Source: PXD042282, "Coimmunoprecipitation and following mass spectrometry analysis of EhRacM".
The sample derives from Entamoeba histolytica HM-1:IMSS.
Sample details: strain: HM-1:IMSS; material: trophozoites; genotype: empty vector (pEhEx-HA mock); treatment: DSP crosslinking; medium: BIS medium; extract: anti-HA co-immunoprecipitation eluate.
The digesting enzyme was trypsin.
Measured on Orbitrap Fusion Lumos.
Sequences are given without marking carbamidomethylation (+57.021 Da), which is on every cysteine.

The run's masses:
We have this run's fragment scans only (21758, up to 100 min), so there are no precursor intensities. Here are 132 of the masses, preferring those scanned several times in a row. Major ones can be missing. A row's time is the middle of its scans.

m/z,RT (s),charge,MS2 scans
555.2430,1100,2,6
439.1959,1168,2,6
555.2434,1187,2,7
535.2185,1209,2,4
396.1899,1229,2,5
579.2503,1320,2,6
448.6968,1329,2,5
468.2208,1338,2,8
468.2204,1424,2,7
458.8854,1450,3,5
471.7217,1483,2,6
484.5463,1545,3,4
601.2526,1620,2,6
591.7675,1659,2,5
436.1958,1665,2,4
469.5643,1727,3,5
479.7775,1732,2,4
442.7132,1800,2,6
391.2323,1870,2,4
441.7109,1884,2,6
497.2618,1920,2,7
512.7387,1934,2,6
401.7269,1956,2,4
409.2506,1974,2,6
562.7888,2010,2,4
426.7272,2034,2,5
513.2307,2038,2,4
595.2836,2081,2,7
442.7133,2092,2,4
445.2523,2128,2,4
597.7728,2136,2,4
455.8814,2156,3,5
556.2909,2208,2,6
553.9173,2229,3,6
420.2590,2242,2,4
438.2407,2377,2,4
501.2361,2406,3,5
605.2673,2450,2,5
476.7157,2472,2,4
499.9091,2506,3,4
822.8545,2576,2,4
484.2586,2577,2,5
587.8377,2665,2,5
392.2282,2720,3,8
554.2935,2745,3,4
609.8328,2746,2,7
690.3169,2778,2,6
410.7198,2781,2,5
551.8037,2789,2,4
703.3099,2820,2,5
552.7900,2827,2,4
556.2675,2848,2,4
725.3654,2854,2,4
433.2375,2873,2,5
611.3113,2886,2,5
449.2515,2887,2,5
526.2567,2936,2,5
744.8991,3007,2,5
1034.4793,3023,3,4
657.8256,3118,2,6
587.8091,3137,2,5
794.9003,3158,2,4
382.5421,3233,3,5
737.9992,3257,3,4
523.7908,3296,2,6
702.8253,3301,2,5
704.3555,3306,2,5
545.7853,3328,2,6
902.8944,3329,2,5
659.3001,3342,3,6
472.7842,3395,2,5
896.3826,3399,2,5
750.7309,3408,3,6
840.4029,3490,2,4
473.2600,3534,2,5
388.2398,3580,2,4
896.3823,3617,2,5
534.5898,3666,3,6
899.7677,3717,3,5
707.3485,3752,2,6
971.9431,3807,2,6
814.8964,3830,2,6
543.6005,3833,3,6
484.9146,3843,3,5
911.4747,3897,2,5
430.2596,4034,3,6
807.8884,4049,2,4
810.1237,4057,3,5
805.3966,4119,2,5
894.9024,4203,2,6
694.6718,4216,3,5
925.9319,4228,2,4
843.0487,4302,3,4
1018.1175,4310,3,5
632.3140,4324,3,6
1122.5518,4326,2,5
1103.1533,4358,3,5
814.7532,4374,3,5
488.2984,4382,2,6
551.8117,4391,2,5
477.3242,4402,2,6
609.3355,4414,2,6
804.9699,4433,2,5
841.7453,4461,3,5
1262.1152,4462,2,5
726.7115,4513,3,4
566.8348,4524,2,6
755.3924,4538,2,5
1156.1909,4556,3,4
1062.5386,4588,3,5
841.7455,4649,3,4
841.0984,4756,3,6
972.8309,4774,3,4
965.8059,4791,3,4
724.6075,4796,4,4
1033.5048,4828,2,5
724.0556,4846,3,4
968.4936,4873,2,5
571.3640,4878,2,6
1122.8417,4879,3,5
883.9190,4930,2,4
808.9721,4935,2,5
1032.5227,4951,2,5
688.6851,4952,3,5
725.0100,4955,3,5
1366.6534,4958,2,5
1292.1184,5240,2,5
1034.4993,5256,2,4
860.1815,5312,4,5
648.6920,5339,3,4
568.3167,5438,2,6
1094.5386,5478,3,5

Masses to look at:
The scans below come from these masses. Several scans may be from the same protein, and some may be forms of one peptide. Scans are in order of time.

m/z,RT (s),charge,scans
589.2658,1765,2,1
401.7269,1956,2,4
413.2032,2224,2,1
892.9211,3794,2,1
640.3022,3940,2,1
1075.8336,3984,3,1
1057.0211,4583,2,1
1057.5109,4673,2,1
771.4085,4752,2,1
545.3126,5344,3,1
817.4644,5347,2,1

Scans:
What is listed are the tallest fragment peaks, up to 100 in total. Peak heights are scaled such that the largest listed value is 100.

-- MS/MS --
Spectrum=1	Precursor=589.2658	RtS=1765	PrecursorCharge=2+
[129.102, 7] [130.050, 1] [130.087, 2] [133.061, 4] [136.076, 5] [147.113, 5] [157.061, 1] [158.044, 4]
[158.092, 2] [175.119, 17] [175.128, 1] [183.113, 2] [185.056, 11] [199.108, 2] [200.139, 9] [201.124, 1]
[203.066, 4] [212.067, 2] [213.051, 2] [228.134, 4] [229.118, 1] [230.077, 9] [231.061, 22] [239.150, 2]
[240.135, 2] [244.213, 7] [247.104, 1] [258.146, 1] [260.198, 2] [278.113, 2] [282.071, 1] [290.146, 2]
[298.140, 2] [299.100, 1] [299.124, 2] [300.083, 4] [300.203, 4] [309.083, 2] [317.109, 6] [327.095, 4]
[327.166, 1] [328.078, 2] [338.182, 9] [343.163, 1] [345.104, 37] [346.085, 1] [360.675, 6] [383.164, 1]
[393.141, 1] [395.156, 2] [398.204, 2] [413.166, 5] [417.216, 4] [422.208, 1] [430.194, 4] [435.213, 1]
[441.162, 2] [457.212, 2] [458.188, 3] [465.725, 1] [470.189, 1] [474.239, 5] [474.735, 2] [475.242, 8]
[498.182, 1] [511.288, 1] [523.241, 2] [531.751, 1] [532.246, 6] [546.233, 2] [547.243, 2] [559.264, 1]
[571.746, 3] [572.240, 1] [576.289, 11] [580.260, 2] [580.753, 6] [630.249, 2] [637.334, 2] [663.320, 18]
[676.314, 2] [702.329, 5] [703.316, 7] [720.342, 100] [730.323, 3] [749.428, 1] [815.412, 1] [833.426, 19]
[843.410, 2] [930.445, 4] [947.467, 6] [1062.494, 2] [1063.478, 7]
Assigned peaks: no ion series assigned
Ranked matches: unidentified

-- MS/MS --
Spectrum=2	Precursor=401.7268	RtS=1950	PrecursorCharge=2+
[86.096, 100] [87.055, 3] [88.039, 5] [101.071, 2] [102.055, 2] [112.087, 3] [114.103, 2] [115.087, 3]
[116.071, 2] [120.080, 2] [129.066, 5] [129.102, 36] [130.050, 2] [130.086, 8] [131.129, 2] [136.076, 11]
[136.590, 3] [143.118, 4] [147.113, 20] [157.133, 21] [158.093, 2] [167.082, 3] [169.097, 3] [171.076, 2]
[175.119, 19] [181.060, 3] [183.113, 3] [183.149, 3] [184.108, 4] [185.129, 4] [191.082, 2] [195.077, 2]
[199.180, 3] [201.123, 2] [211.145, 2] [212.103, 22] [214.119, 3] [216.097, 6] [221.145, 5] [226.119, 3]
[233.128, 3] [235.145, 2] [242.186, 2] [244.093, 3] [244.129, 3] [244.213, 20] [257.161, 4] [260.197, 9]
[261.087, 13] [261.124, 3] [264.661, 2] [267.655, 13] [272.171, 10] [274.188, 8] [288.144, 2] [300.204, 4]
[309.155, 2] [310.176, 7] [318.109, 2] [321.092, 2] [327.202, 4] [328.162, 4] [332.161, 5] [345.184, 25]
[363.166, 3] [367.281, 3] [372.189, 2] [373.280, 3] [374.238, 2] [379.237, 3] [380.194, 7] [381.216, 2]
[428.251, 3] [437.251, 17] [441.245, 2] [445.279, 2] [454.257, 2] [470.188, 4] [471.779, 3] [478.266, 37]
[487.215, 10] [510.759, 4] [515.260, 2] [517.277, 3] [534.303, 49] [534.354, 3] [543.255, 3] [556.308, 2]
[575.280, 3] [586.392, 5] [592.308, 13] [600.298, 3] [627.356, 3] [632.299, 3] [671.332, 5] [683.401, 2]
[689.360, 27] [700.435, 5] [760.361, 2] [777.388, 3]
Assigned peaks: imm L/I at 86.096; imm N at 87.055; y1-H2O at 129.102; y1-NH3 at 130.086; imm Y at 136.076; y1 at 147.113; a2 at 183.149; b2 at 211.145; y5-NH3^2 at 288.144; int PNP at 309.155; y2 at 310.176; int PAY at 332.161; y6^2 at 345.184; int PNPA at 380.194; y3 at 381.216; y4 at 478.266; int PNPAY at 543.255; y5-NH3 at 575.280; y5 at 592.308; y6 at 689.360
Ranked matches:
1. IPNPAYK | 90%
Further peaks fit a co-eluting peptide: ALKDQDPYVR (3+), giving y1 at 175.119; b2 at 185.129; y2 at 274.188; b4 at 428.251; y3 at 437.251; y4 at 534.303; b5 at 556.308; b6 at 671.332; y6 at 777.388

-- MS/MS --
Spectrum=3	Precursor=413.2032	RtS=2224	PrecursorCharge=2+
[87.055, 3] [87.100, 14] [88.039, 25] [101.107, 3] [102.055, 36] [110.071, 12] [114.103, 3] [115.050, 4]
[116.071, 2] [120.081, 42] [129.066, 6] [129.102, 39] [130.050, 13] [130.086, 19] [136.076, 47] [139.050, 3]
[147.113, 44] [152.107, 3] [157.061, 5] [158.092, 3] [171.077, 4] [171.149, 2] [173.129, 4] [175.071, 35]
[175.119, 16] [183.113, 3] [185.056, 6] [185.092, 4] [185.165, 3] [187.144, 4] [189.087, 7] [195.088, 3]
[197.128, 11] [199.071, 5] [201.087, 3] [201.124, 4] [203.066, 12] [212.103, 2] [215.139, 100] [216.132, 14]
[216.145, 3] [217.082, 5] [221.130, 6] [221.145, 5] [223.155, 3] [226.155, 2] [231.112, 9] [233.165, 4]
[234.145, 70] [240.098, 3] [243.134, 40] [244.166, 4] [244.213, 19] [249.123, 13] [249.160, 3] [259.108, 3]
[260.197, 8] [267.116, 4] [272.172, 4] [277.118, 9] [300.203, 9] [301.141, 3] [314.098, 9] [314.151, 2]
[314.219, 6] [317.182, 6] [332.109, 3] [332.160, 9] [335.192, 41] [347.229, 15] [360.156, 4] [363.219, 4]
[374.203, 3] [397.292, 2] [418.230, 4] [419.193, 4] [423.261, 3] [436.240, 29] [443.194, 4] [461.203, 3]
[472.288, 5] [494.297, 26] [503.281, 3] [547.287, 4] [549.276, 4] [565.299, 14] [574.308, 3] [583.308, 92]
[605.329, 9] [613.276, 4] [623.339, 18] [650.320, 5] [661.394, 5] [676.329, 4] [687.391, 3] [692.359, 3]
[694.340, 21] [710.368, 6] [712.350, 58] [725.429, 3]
Assigned peaks: a1 at 88.039; imm K at 101.107; imm E at 102.055; imm F at 120.081; y1-H2O at 129.102; y1-NH3 at 130.086; y1 at 147.113; a2 at 175.071; b2-H2O at 185.056; b2 at 203.066; y2-H2O at 216.132; y2 at 234.145; b3-H2O at 314.098; b3 at 332.109; y3 at 347.229; y4 at 494.297; y5-H2O at 605.329; y5 at 623.339; y6-H2O at 692.359; y6 at 710.368
Ranked matches:
1. DSEFLSK | 95%

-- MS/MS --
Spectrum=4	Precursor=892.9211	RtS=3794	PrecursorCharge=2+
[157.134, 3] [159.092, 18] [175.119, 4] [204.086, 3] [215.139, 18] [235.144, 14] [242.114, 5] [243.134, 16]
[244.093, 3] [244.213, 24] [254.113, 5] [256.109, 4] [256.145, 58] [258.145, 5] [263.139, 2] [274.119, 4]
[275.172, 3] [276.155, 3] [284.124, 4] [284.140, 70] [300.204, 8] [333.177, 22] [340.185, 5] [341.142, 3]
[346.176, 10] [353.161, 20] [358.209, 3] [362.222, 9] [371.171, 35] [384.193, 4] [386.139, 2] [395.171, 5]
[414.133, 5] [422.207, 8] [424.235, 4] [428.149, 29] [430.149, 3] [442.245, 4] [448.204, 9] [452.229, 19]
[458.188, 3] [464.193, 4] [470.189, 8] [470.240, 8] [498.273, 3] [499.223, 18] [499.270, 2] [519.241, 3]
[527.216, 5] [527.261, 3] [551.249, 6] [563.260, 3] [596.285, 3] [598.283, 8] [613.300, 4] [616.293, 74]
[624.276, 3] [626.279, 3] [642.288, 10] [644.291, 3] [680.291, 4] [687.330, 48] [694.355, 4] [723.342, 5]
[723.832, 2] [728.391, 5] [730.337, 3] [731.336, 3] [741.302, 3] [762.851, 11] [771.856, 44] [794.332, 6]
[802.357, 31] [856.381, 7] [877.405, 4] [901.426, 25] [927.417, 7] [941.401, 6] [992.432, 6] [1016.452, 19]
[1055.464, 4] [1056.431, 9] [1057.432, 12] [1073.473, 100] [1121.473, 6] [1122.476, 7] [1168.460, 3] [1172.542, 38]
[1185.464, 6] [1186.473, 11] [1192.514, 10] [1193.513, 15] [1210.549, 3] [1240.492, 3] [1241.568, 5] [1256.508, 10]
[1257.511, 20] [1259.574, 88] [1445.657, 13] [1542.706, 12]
Assigned peaks: imm W at 159.092; a2 at 215.139; b2 at 243.134; int ADG at 244.093; int WS-H2O at 256.109; int PW-CO at 256.145; y2-H2O at 258.145; int WS at 274.119; y2 at 276.155; int DAP at 284.124; int PW at 284.140; y3 at 333.177; b3 at 340.185; int PWS-H2O at 353.161; int PWS at 371.171; y4 at 448.204; int PADGE at 470.189; int PWSV at 470.240; y5 at 519.241; int PWSVG at 527.261; y6-H2O at 598.283; b5 at 613.300; y6 at 616.293; int PWSVGD at 642.288; y7 at 687.330; b6-H2O at 694.355; y15-H2O^2 at 762.851; y15^2 at 771.856; y8 at 802.357; y9 at 901.426; y10 at 1016.452; y11-H2O at 1055.464; y11 at 1073.473; y12 at 1172.542; y13-H2O at 1241.568; y13 at 1259.574; y14 at 1445.657; y15 at 1542.706
Ranked matches:
1. LEPWSVGDVDAPADGEK | 99%

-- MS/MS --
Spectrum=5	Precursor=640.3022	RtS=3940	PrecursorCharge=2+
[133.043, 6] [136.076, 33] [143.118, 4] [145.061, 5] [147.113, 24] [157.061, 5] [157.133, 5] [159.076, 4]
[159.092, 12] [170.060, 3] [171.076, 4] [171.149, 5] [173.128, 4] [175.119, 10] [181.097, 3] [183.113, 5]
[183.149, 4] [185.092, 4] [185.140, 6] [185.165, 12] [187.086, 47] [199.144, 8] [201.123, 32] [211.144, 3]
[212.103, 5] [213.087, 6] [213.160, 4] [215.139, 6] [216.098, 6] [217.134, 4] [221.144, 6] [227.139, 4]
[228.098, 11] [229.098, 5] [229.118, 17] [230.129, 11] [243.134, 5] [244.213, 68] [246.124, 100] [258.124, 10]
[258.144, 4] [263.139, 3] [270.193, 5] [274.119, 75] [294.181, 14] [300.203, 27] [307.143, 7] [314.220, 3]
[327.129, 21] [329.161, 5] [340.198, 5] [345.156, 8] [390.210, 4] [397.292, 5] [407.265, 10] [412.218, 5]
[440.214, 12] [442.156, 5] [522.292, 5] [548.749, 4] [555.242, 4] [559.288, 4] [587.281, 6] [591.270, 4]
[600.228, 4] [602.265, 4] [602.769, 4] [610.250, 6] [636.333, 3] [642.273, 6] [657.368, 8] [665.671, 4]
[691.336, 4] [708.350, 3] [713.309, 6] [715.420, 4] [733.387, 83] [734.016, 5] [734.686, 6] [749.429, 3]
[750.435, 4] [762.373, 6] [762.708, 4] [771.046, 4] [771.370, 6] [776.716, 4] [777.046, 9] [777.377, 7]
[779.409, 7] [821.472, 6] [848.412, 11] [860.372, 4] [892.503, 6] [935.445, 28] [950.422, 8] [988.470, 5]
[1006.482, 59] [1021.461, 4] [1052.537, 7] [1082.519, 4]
Assigned peaks: y1 at 147.113; imm W at 159.092; a2 at 246.124; b2 at 274.119; y2 at 294.181; int DPN at 327.129; b3 at 345.156; y3 at 407.265; int PNDL at 440.214; int DPND at 442.156; y4 at 522.292; int PNDLF at 587.281; y5 at 636.333; y6 at 733.387; y7 at 848.412; y8 at 935.445; y9-H2O at 988.470; y9 at 1006.482
Ranked matches:
1. SWASDPNDLFK | 99%

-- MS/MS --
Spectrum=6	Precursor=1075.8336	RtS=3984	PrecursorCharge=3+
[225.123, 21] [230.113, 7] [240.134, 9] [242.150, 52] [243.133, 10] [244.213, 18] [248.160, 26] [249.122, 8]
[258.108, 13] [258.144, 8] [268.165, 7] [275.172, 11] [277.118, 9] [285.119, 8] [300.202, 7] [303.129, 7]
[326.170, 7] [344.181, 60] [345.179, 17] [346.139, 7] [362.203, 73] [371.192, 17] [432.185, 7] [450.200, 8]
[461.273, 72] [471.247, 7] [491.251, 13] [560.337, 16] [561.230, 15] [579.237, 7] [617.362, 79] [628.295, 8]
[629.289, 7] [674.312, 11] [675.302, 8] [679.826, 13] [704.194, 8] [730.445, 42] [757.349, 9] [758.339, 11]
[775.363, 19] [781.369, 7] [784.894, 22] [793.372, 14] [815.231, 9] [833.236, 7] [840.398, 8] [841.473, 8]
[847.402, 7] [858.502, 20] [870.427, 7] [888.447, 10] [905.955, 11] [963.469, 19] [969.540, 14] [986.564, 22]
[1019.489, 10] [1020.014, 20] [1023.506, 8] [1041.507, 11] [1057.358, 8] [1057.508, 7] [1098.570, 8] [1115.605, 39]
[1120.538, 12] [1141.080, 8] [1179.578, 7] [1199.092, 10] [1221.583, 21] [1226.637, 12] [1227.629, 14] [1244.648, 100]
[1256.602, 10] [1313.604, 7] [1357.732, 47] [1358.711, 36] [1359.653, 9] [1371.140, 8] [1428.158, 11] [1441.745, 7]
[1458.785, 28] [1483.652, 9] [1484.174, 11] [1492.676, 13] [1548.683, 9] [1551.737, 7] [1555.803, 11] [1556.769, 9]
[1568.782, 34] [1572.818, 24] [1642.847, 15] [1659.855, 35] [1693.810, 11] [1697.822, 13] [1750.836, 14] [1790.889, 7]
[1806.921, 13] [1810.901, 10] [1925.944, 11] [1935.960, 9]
Assigned peaks: b2-NH3 at 225.123; b2 at 242.150; y2-NH3 at 258.144; y2 at 275.172; b3 at 371.192; int DEII at 471.247; y11^2 at 679.826; y13^2 at 784.894; y15^2 at 905.955; y16^2 at 963.469; y8 at 1019.489; y17^2 at 1020.014; b9-NH3 at 1057.358; y9 at 1120.538; y19^2 at 1141.080; y10 at 1221.583; y22^2 at 1313.604; y23^2 at 1371.140; y24^2 at 1428.158; y25-NH3^2 at 1484.174; y25^2 at 1492.676; y13 at 1568.782; y14 at 1697.822; y15 at 1810.901; y16 at 1925.944
Ranked matches:
1. IQENDDDDEIIDIEPIHTTTTQNNWQK | 99%
Further peaks fit a co-eluting peptide: TIEFSNTIEEQQLGVVNTK (2+), giving y2 at 248.160; b3 at 344.181; y3 at 362.203; y4 at 461.273; b4 at 491.251; y5 at 560.337; y6 at 617.362; y7 at 730.445; b7 at 793.372; y8 at 858.502; y9 at 986.564; y10 at 1115.605; y11 at 1244.648; y12 at 1357.732; y13 at 1458.785; y14 at 1572.818; y15 at 1659.855; y16 at 1806.921; y17 at 1935.960

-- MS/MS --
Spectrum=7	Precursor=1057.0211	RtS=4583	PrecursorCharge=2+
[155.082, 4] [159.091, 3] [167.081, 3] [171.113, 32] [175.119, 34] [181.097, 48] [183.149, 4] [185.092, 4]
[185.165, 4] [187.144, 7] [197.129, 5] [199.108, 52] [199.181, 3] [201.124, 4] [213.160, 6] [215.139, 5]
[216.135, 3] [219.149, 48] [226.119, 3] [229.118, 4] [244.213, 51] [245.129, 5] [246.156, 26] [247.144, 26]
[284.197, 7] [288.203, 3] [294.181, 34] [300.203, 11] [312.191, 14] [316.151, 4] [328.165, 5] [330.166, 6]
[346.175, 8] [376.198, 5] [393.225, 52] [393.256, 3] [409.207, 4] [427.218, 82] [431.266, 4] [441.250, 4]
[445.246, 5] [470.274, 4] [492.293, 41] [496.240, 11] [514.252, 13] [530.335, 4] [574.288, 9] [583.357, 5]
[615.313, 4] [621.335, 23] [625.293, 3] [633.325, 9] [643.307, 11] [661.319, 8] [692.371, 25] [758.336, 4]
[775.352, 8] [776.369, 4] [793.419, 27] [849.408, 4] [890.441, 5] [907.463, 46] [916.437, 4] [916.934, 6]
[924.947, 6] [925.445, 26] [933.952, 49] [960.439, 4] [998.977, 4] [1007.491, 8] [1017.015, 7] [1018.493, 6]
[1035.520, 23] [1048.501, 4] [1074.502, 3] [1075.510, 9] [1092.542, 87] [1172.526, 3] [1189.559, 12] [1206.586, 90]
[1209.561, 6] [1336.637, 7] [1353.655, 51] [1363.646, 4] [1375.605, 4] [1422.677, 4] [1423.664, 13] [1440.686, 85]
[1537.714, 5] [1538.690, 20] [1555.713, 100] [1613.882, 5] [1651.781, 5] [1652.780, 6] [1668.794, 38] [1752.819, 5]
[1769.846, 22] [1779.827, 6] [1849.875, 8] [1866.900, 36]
Assigned peaks: int PT-CO at 171.113; y1 at 175.119; int PT-H2O at 181.097; int TL-CO at 187.144; int TL-H2O at 197.129; int PT at 199.108; int LD-CO at 201.124; int TL at 215.139; a2 at 219.149; int LD at 229.118; int FP at 245.129; y2 at 246.156; b2 at 247.144; int PTL-H2O at 294.181; int PTL at 312.191; int LDS at 316.151; int FPT-H2O at 328.165; int TLD at 330.166; int FPT at 346.175; y3-NH3 at 376.198; y3 at 393.225; int PTLD at 427.218; b4 at 445.246; y4 at 492.293; int PTLDS at 514.252; y5 at 621.335; int PTLDSF at 661.319; y6 at 692.371; y7 at 793.419; y8-NH3 at 890.441; b8 at 907.463; y17-H2O^2 at 924.947; y17-NH3^2 at 925.445; y17^2 at 933.952; y18-NH3^2 at 998.977; y18^2 at 1007.491; y9-NH3 at 1018.493; y9 at 1035.520; precursor-NH3^2 at 1048.501; y10-NH3 at 1075.510; y10 at 1092.542; b11-NH3 at 1189.559; b11 at 1206.586; y12-NH3 at 1336.637; y12 at 1353.655; y13-H2O at 1422.677; y13-NH3 at 1423.664; y13 at 1440.686; y14-H2O at 1537.714; y14-NH3 at 1538.690; y14 at 1555.713; y15-NH3 at 1651.781; y15-NH3 M+1 at 1652.780; y15 at 1668.794; y16-NH3 at 1752.819; y16 at 1769.846; b17-H2O at 1849.875; y17 at 1866.900
Ranked matches:
1. VFPTLDSFNGQNTAEVFAR | 99%

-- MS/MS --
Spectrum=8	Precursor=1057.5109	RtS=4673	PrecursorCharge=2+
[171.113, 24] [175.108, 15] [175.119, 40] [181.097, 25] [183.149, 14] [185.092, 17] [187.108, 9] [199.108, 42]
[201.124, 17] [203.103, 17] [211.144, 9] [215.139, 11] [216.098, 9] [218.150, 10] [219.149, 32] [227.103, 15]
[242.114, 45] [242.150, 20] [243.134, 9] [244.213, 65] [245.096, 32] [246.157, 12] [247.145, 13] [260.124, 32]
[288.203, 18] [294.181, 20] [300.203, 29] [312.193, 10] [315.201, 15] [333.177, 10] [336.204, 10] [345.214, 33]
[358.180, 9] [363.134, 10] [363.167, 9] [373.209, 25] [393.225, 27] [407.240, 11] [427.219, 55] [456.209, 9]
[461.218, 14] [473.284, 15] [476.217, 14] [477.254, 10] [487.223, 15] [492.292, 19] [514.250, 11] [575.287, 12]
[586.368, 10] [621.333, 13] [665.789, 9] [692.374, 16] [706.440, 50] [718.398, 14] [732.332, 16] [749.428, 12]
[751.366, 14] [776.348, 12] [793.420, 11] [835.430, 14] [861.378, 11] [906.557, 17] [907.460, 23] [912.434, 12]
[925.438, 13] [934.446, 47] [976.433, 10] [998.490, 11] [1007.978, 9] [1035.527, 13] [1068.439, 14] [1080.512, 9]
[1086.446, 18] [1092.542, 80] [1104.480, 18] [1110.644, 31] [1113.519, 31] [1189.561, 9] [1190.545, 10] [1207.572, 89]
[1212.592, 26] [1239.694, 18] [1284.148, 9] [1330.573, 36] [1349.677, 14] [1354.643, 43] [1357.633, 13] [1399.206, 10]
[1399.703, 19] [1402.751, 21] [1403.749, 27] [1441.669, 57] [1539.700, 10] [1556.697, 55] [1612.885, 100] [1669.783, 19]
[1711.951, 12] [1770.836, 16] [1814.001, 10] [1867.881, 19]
Relative to scan 7, the neutral mass is about 0.98 Da heavier. The peaks in common include scan 7's y2, y3, y4, y5, y6, y7, y9 and y10. Moved by the same mass: scan 7's b11 to 1207.572, y12 to 1354.643, y13 to 1441.669, y14 to 1556.697, y15 to 1669.783.
Assigned peaks: y1 at 175.119; a2 at 219.149; y2 at 246.157; b2 at 247.145; int PTL-H2O at 294.181; int PTL at 312.193; y3 at 393.225; int PTLD at 427.219; y4 at 492.292; int PTLDS at 514.250; y5 at 621.333; y6 at 692.374; y7 at 793.420; b8 at 907.460; y17-H2O^2 at 925.438; y17^2 at 934.446; y18^2 at 1007.978; y9 at 1035.527; y10 at 1092.542; b11-H2O at 1189.561; b11-NH3 at 1190.545; b11 at 1207.572; y12 at 1354.643; y13 at 1441.669; y14 at 1556.697; y15 at 1669.783; y16 at 1770.836; y17 at 1867.881
Ranked matches:
1. VFPTLDSFN(+0.98)GQNTAEVFAR | 99%

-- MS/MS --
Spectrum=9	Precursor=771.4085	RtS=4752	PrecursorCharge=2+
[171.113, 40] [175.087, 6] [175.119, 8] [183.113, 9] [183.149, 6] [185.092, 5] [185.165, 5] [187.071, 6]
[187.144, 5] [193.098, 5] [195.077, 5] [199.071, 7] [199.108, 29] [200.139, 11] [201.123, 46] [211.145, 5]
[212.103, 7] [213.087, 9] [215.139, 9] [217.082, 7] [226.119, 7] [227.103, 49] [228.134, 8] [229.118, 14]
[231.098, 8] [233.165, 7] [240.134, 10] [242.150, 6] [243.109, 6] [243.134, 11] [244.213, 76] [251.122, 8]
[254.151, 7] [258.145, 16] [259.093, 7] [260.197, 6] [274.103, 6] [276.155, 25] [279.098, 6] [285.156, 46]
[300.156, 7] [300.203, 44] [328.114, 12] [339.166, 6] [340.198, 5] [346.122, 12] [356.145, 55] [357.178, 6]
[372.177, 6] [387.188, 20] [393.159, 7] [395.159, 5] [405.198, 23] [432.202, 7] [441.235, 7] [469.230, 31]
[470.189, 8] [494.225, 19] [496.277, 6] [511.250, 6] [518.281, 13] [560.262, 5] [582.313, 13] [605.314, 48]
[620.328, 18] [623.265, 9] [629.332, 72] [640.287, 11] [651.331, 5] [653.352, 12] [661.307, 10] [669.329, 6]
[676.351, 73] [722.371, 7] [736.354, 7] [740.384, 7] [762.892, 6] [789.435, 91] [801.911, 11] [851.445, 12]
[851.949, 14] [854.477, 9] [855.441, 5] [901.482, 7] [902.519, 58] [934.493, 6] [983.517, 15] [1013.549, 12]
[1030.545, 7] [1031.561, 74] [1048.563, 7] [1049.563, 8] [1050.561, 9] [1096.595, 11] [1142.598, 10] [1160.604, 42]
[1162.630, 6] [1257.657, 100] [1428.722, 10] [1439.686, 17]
Assigned peaks: b2 at 171.113; int SI-H2O at 183.113; int PE-CO at 199.108; int SI at 201.123; int NP at 212.103; int EI-CO at 215.139; int PE at 227.103; int EE-CO at 231.098; int EI at 243.134; y2-H2O at 258.145; int EE at 259.093; y2 at 276.155; b3 at 285.156; int PEE at 356.145; int EEI at 372.177; y3-H2O at 387.188; y3 at 405.198; int PEEI at 469.230; int NPEE at 470.189; b5-NH3 at 494.225; b5 at 511.250; y4 at 518.281; int PEEIL at 582.313; y5 at 605.314; y11-H2O^2 at 620.328; b6-NH3 at 623.265; y11^2 at 629.332; b6 at 640.287; int PEEILA at 653.352; y6 at 676.351; b7-NH3 at 736.354; precursor-NH3^2 at 762.892; y7 at 789.435; y8 at 902.519; y9-H2O at 1013.549; y9 at 1031.561; y10-H2O at 1142.598; y10 at 1160.604; y11 at 1257.657; y13 at 1428.722
Ranked matches:
1. LGNPEEILASIEEK | 99%

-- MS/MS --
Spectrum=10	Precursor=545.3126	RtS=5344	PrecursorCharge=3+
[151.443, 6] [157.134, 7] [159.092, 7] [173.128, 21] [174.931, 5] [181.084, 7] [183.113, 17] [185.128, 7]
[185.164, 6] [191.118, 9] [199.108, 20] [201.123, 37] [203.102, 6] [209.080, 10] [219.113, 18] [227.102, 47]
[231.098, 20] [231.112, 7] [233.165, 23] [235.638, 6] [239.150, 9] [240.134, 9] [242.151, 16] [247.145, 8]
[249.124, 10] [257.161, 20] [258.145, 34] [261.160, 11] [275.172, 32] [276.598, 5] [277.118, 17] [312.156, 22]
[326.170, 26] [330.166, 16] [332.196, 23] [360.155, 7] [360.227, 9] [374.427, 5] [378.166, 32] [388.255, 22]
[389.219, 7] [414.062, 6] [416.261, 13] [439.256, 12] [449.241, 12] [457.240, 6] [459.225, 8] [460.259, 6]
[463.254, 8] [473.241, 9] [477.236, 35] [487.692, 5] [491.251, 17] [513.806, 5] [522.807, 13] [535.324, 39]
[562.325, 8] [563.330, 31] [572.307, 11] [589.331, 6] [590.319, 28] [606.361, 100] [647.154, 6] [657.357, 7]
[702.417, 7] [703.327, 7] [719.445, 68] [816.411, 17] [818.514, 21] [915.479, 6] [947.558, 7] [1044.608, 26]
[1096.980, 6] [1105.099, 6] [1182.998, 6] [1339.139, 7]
Assigned peaks: int IA-CO at 157.134; a2 at 173.128; b2-H2O at 183.113; int IA at 185.128; int AF-CO at 191.118; int PE-CO at 199.108; b2 at 201.123; int TE-CO at 203.102; int AF at 219.113; int PE at 227.102; int TE at 231.098; int FI-CO at 233.165; int IQ at 242.151; int EF-CO at 249.124; y2-H2O at 257.161; y2-NH3 at 258.145; int FI at 261.160; y2 at 275.172; int EF at 277.118; b3-H2O at 312.156; int PEV at 326.170; b3 at 330.166; int IAF at 332.196; int TEF-H2O at 360.155; y6^2 at 360.227; int TEF at 378.166; y3 at 388.255; int FIQ at 389.219; int IPEV at 439.256; a4 at 449.241; b4-H2O at 459.225; int AFIQ at 460.259; b4 at 477.236; int TEFI at 491.251; y9-H2O^2 at 513.806; y9^2 at 522.807; y4 at 535.324; a5 at 562.325; b5-H2O at 572.307; y5-NH3 at 589.331; b5 at 590.319; y5 at 606.361; int PEVIAF at 657.357; y6-NH3 at 702.417; y6 at 719.445; b7 at 816.411; y7 at 818.514; b8 at 915.479; y8 at 947.558; y9 at 1044.608
Ranked matches:
1. VTEFIPEVIAFIQK | 99%

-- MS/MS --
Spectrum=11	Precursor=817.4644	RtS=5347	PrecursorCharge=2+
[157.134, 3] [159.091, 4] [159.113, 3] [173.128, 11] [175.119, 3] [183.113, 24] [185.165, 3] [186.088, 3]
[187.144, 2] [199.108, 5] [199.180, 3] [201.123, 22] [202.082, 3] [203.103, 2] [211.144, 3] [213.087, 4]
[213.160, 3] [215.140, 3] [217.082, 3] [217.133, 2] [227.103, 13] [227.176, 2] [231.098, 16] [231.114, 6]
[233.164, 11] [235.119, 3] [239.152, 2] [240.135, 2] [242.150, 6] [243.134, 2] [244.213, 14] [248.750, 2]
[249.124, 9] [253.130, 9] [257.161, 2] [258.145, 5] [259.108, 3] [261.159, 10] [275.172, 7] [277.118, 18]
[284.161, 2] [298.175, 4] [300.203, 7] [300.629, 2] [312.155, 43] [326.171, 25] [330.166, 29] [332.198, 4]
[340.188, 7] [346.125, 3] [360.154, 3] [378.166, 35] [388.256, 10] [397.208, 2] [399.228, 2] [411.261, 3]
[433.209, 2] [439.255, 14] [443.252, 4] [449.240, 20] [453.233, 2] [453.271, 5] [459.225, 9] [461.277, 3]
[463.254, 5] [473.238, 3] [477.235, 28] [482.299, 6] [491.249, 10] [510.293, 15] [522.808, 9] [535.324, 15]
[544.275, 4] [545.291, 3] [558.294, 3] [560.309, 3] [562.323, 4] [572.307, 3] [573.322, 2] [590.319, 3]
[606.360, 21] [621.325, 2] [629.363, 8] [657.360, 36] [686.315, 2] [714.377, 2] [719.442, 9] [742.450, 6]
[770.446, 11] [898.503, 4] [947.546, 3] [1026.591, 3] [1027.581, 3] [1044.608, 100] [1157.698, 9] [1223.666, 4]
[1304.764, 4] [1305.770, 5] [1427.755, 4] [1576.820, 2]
Same neutral mass as scan 10, at another charge and at about the same time. Recurring here: that scan's b5, y2, y3, y4, y5, y6, y9 and y9^2.
Assigned peaks: a2 at 173.128; b2-H2O at 183.113; int VI-CO at 185.165; int PE-CO at 199.108; b2 at 201.123; int TE-CO at 203.103; int IP at 211.144; int TE-H2O at 213.087; int VI at 213.160; int PE at 227.103; int TE at 231.098; int FI-CO at 233.164; int IQ at 242.150; int EF-CO at 249.124; y2-H2O at 257.161; y2-NH3 at 258.145; int EF-H2O at 259.108; int FI at 261.159; y2 at 275.172; int EF at 277.118; b3-H2O at 312.155; int PEV at 326.171; b3 at 330.166; int IAF at 332.198; int IPE at 340.188; int TEF-H2O at 360.154; int TEF at 378.166; y3 at 388.256; int IPEV at 439.255; a4 at 449.240; b4-H2O at 459.225; b4 at 477.235; int TEFI at 491.249; int PEVIA at 510.293; y9^2 at 522.808; y4 at 535.324; a5 at 562.323; b5-H2O at 572.307; b5 at 590.319; y5 at 606.360; int PEVIAF at 657.360; y6 at 719.442; y9-H2O at 1026.591; y9-NH3 at 1027.581; y9 at 1044.608; y10 at 1157.698; y11 at 1304.764; y11 M+1 at 1305.770
Ranked matches:
1. VTEFIPEVIAFIQK | 99%

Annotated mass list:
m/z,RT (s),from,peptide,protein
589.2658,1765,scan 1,no label,-
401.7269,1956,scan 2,IPNPAYK,CRT
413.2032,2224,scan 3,DSEFLSK,cysteine--tRNA ligase (C4M8V1)
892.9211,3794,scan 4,LEPWSVGDVDAPADGEK,cysteine--tRNA ligase (C4M8V1)
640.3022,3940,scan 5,SWASDPNDLFK,cysteine--tRNA ligase (C4M8V1)
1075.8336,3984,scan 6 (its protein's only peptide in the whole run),IQENDDDDEIIDIEPIHTTTTQNNWQK,Uncharacterized protein (C4M1D4) (rests on one peptide)
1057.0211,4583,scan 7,VFPTLDSFNGQNTAEVFAR,cysteine--tRNA ligase (C4M8V1)
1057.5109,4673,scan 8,VFPTLDSFN(+0.98)GQNTAEVFAR,cysteine--tRNA ligase (C4M8V1)
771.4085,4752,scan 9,LGNPEEILASIEEK,cysteine--tRNA ligase (C4M8V1)
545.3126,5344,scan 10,VTEFIPEVIAFIQK,cysteine--tRNA ligase (C4M8V1)
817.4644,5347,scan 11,VTEFIPEVIAFIQK,cysteine--tRNA ligase (C4M8V1)

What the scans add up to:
- Scans 3, 4, 5, 7, 8, 9, 10 and 11: 6 peptides of cysteine--tRNA ligase (EHI_169700, C4M8V1). These scans cover residues 142-160, 215-228, 259-275, 578-591, 619-629 and 678-684 of its 701 residues.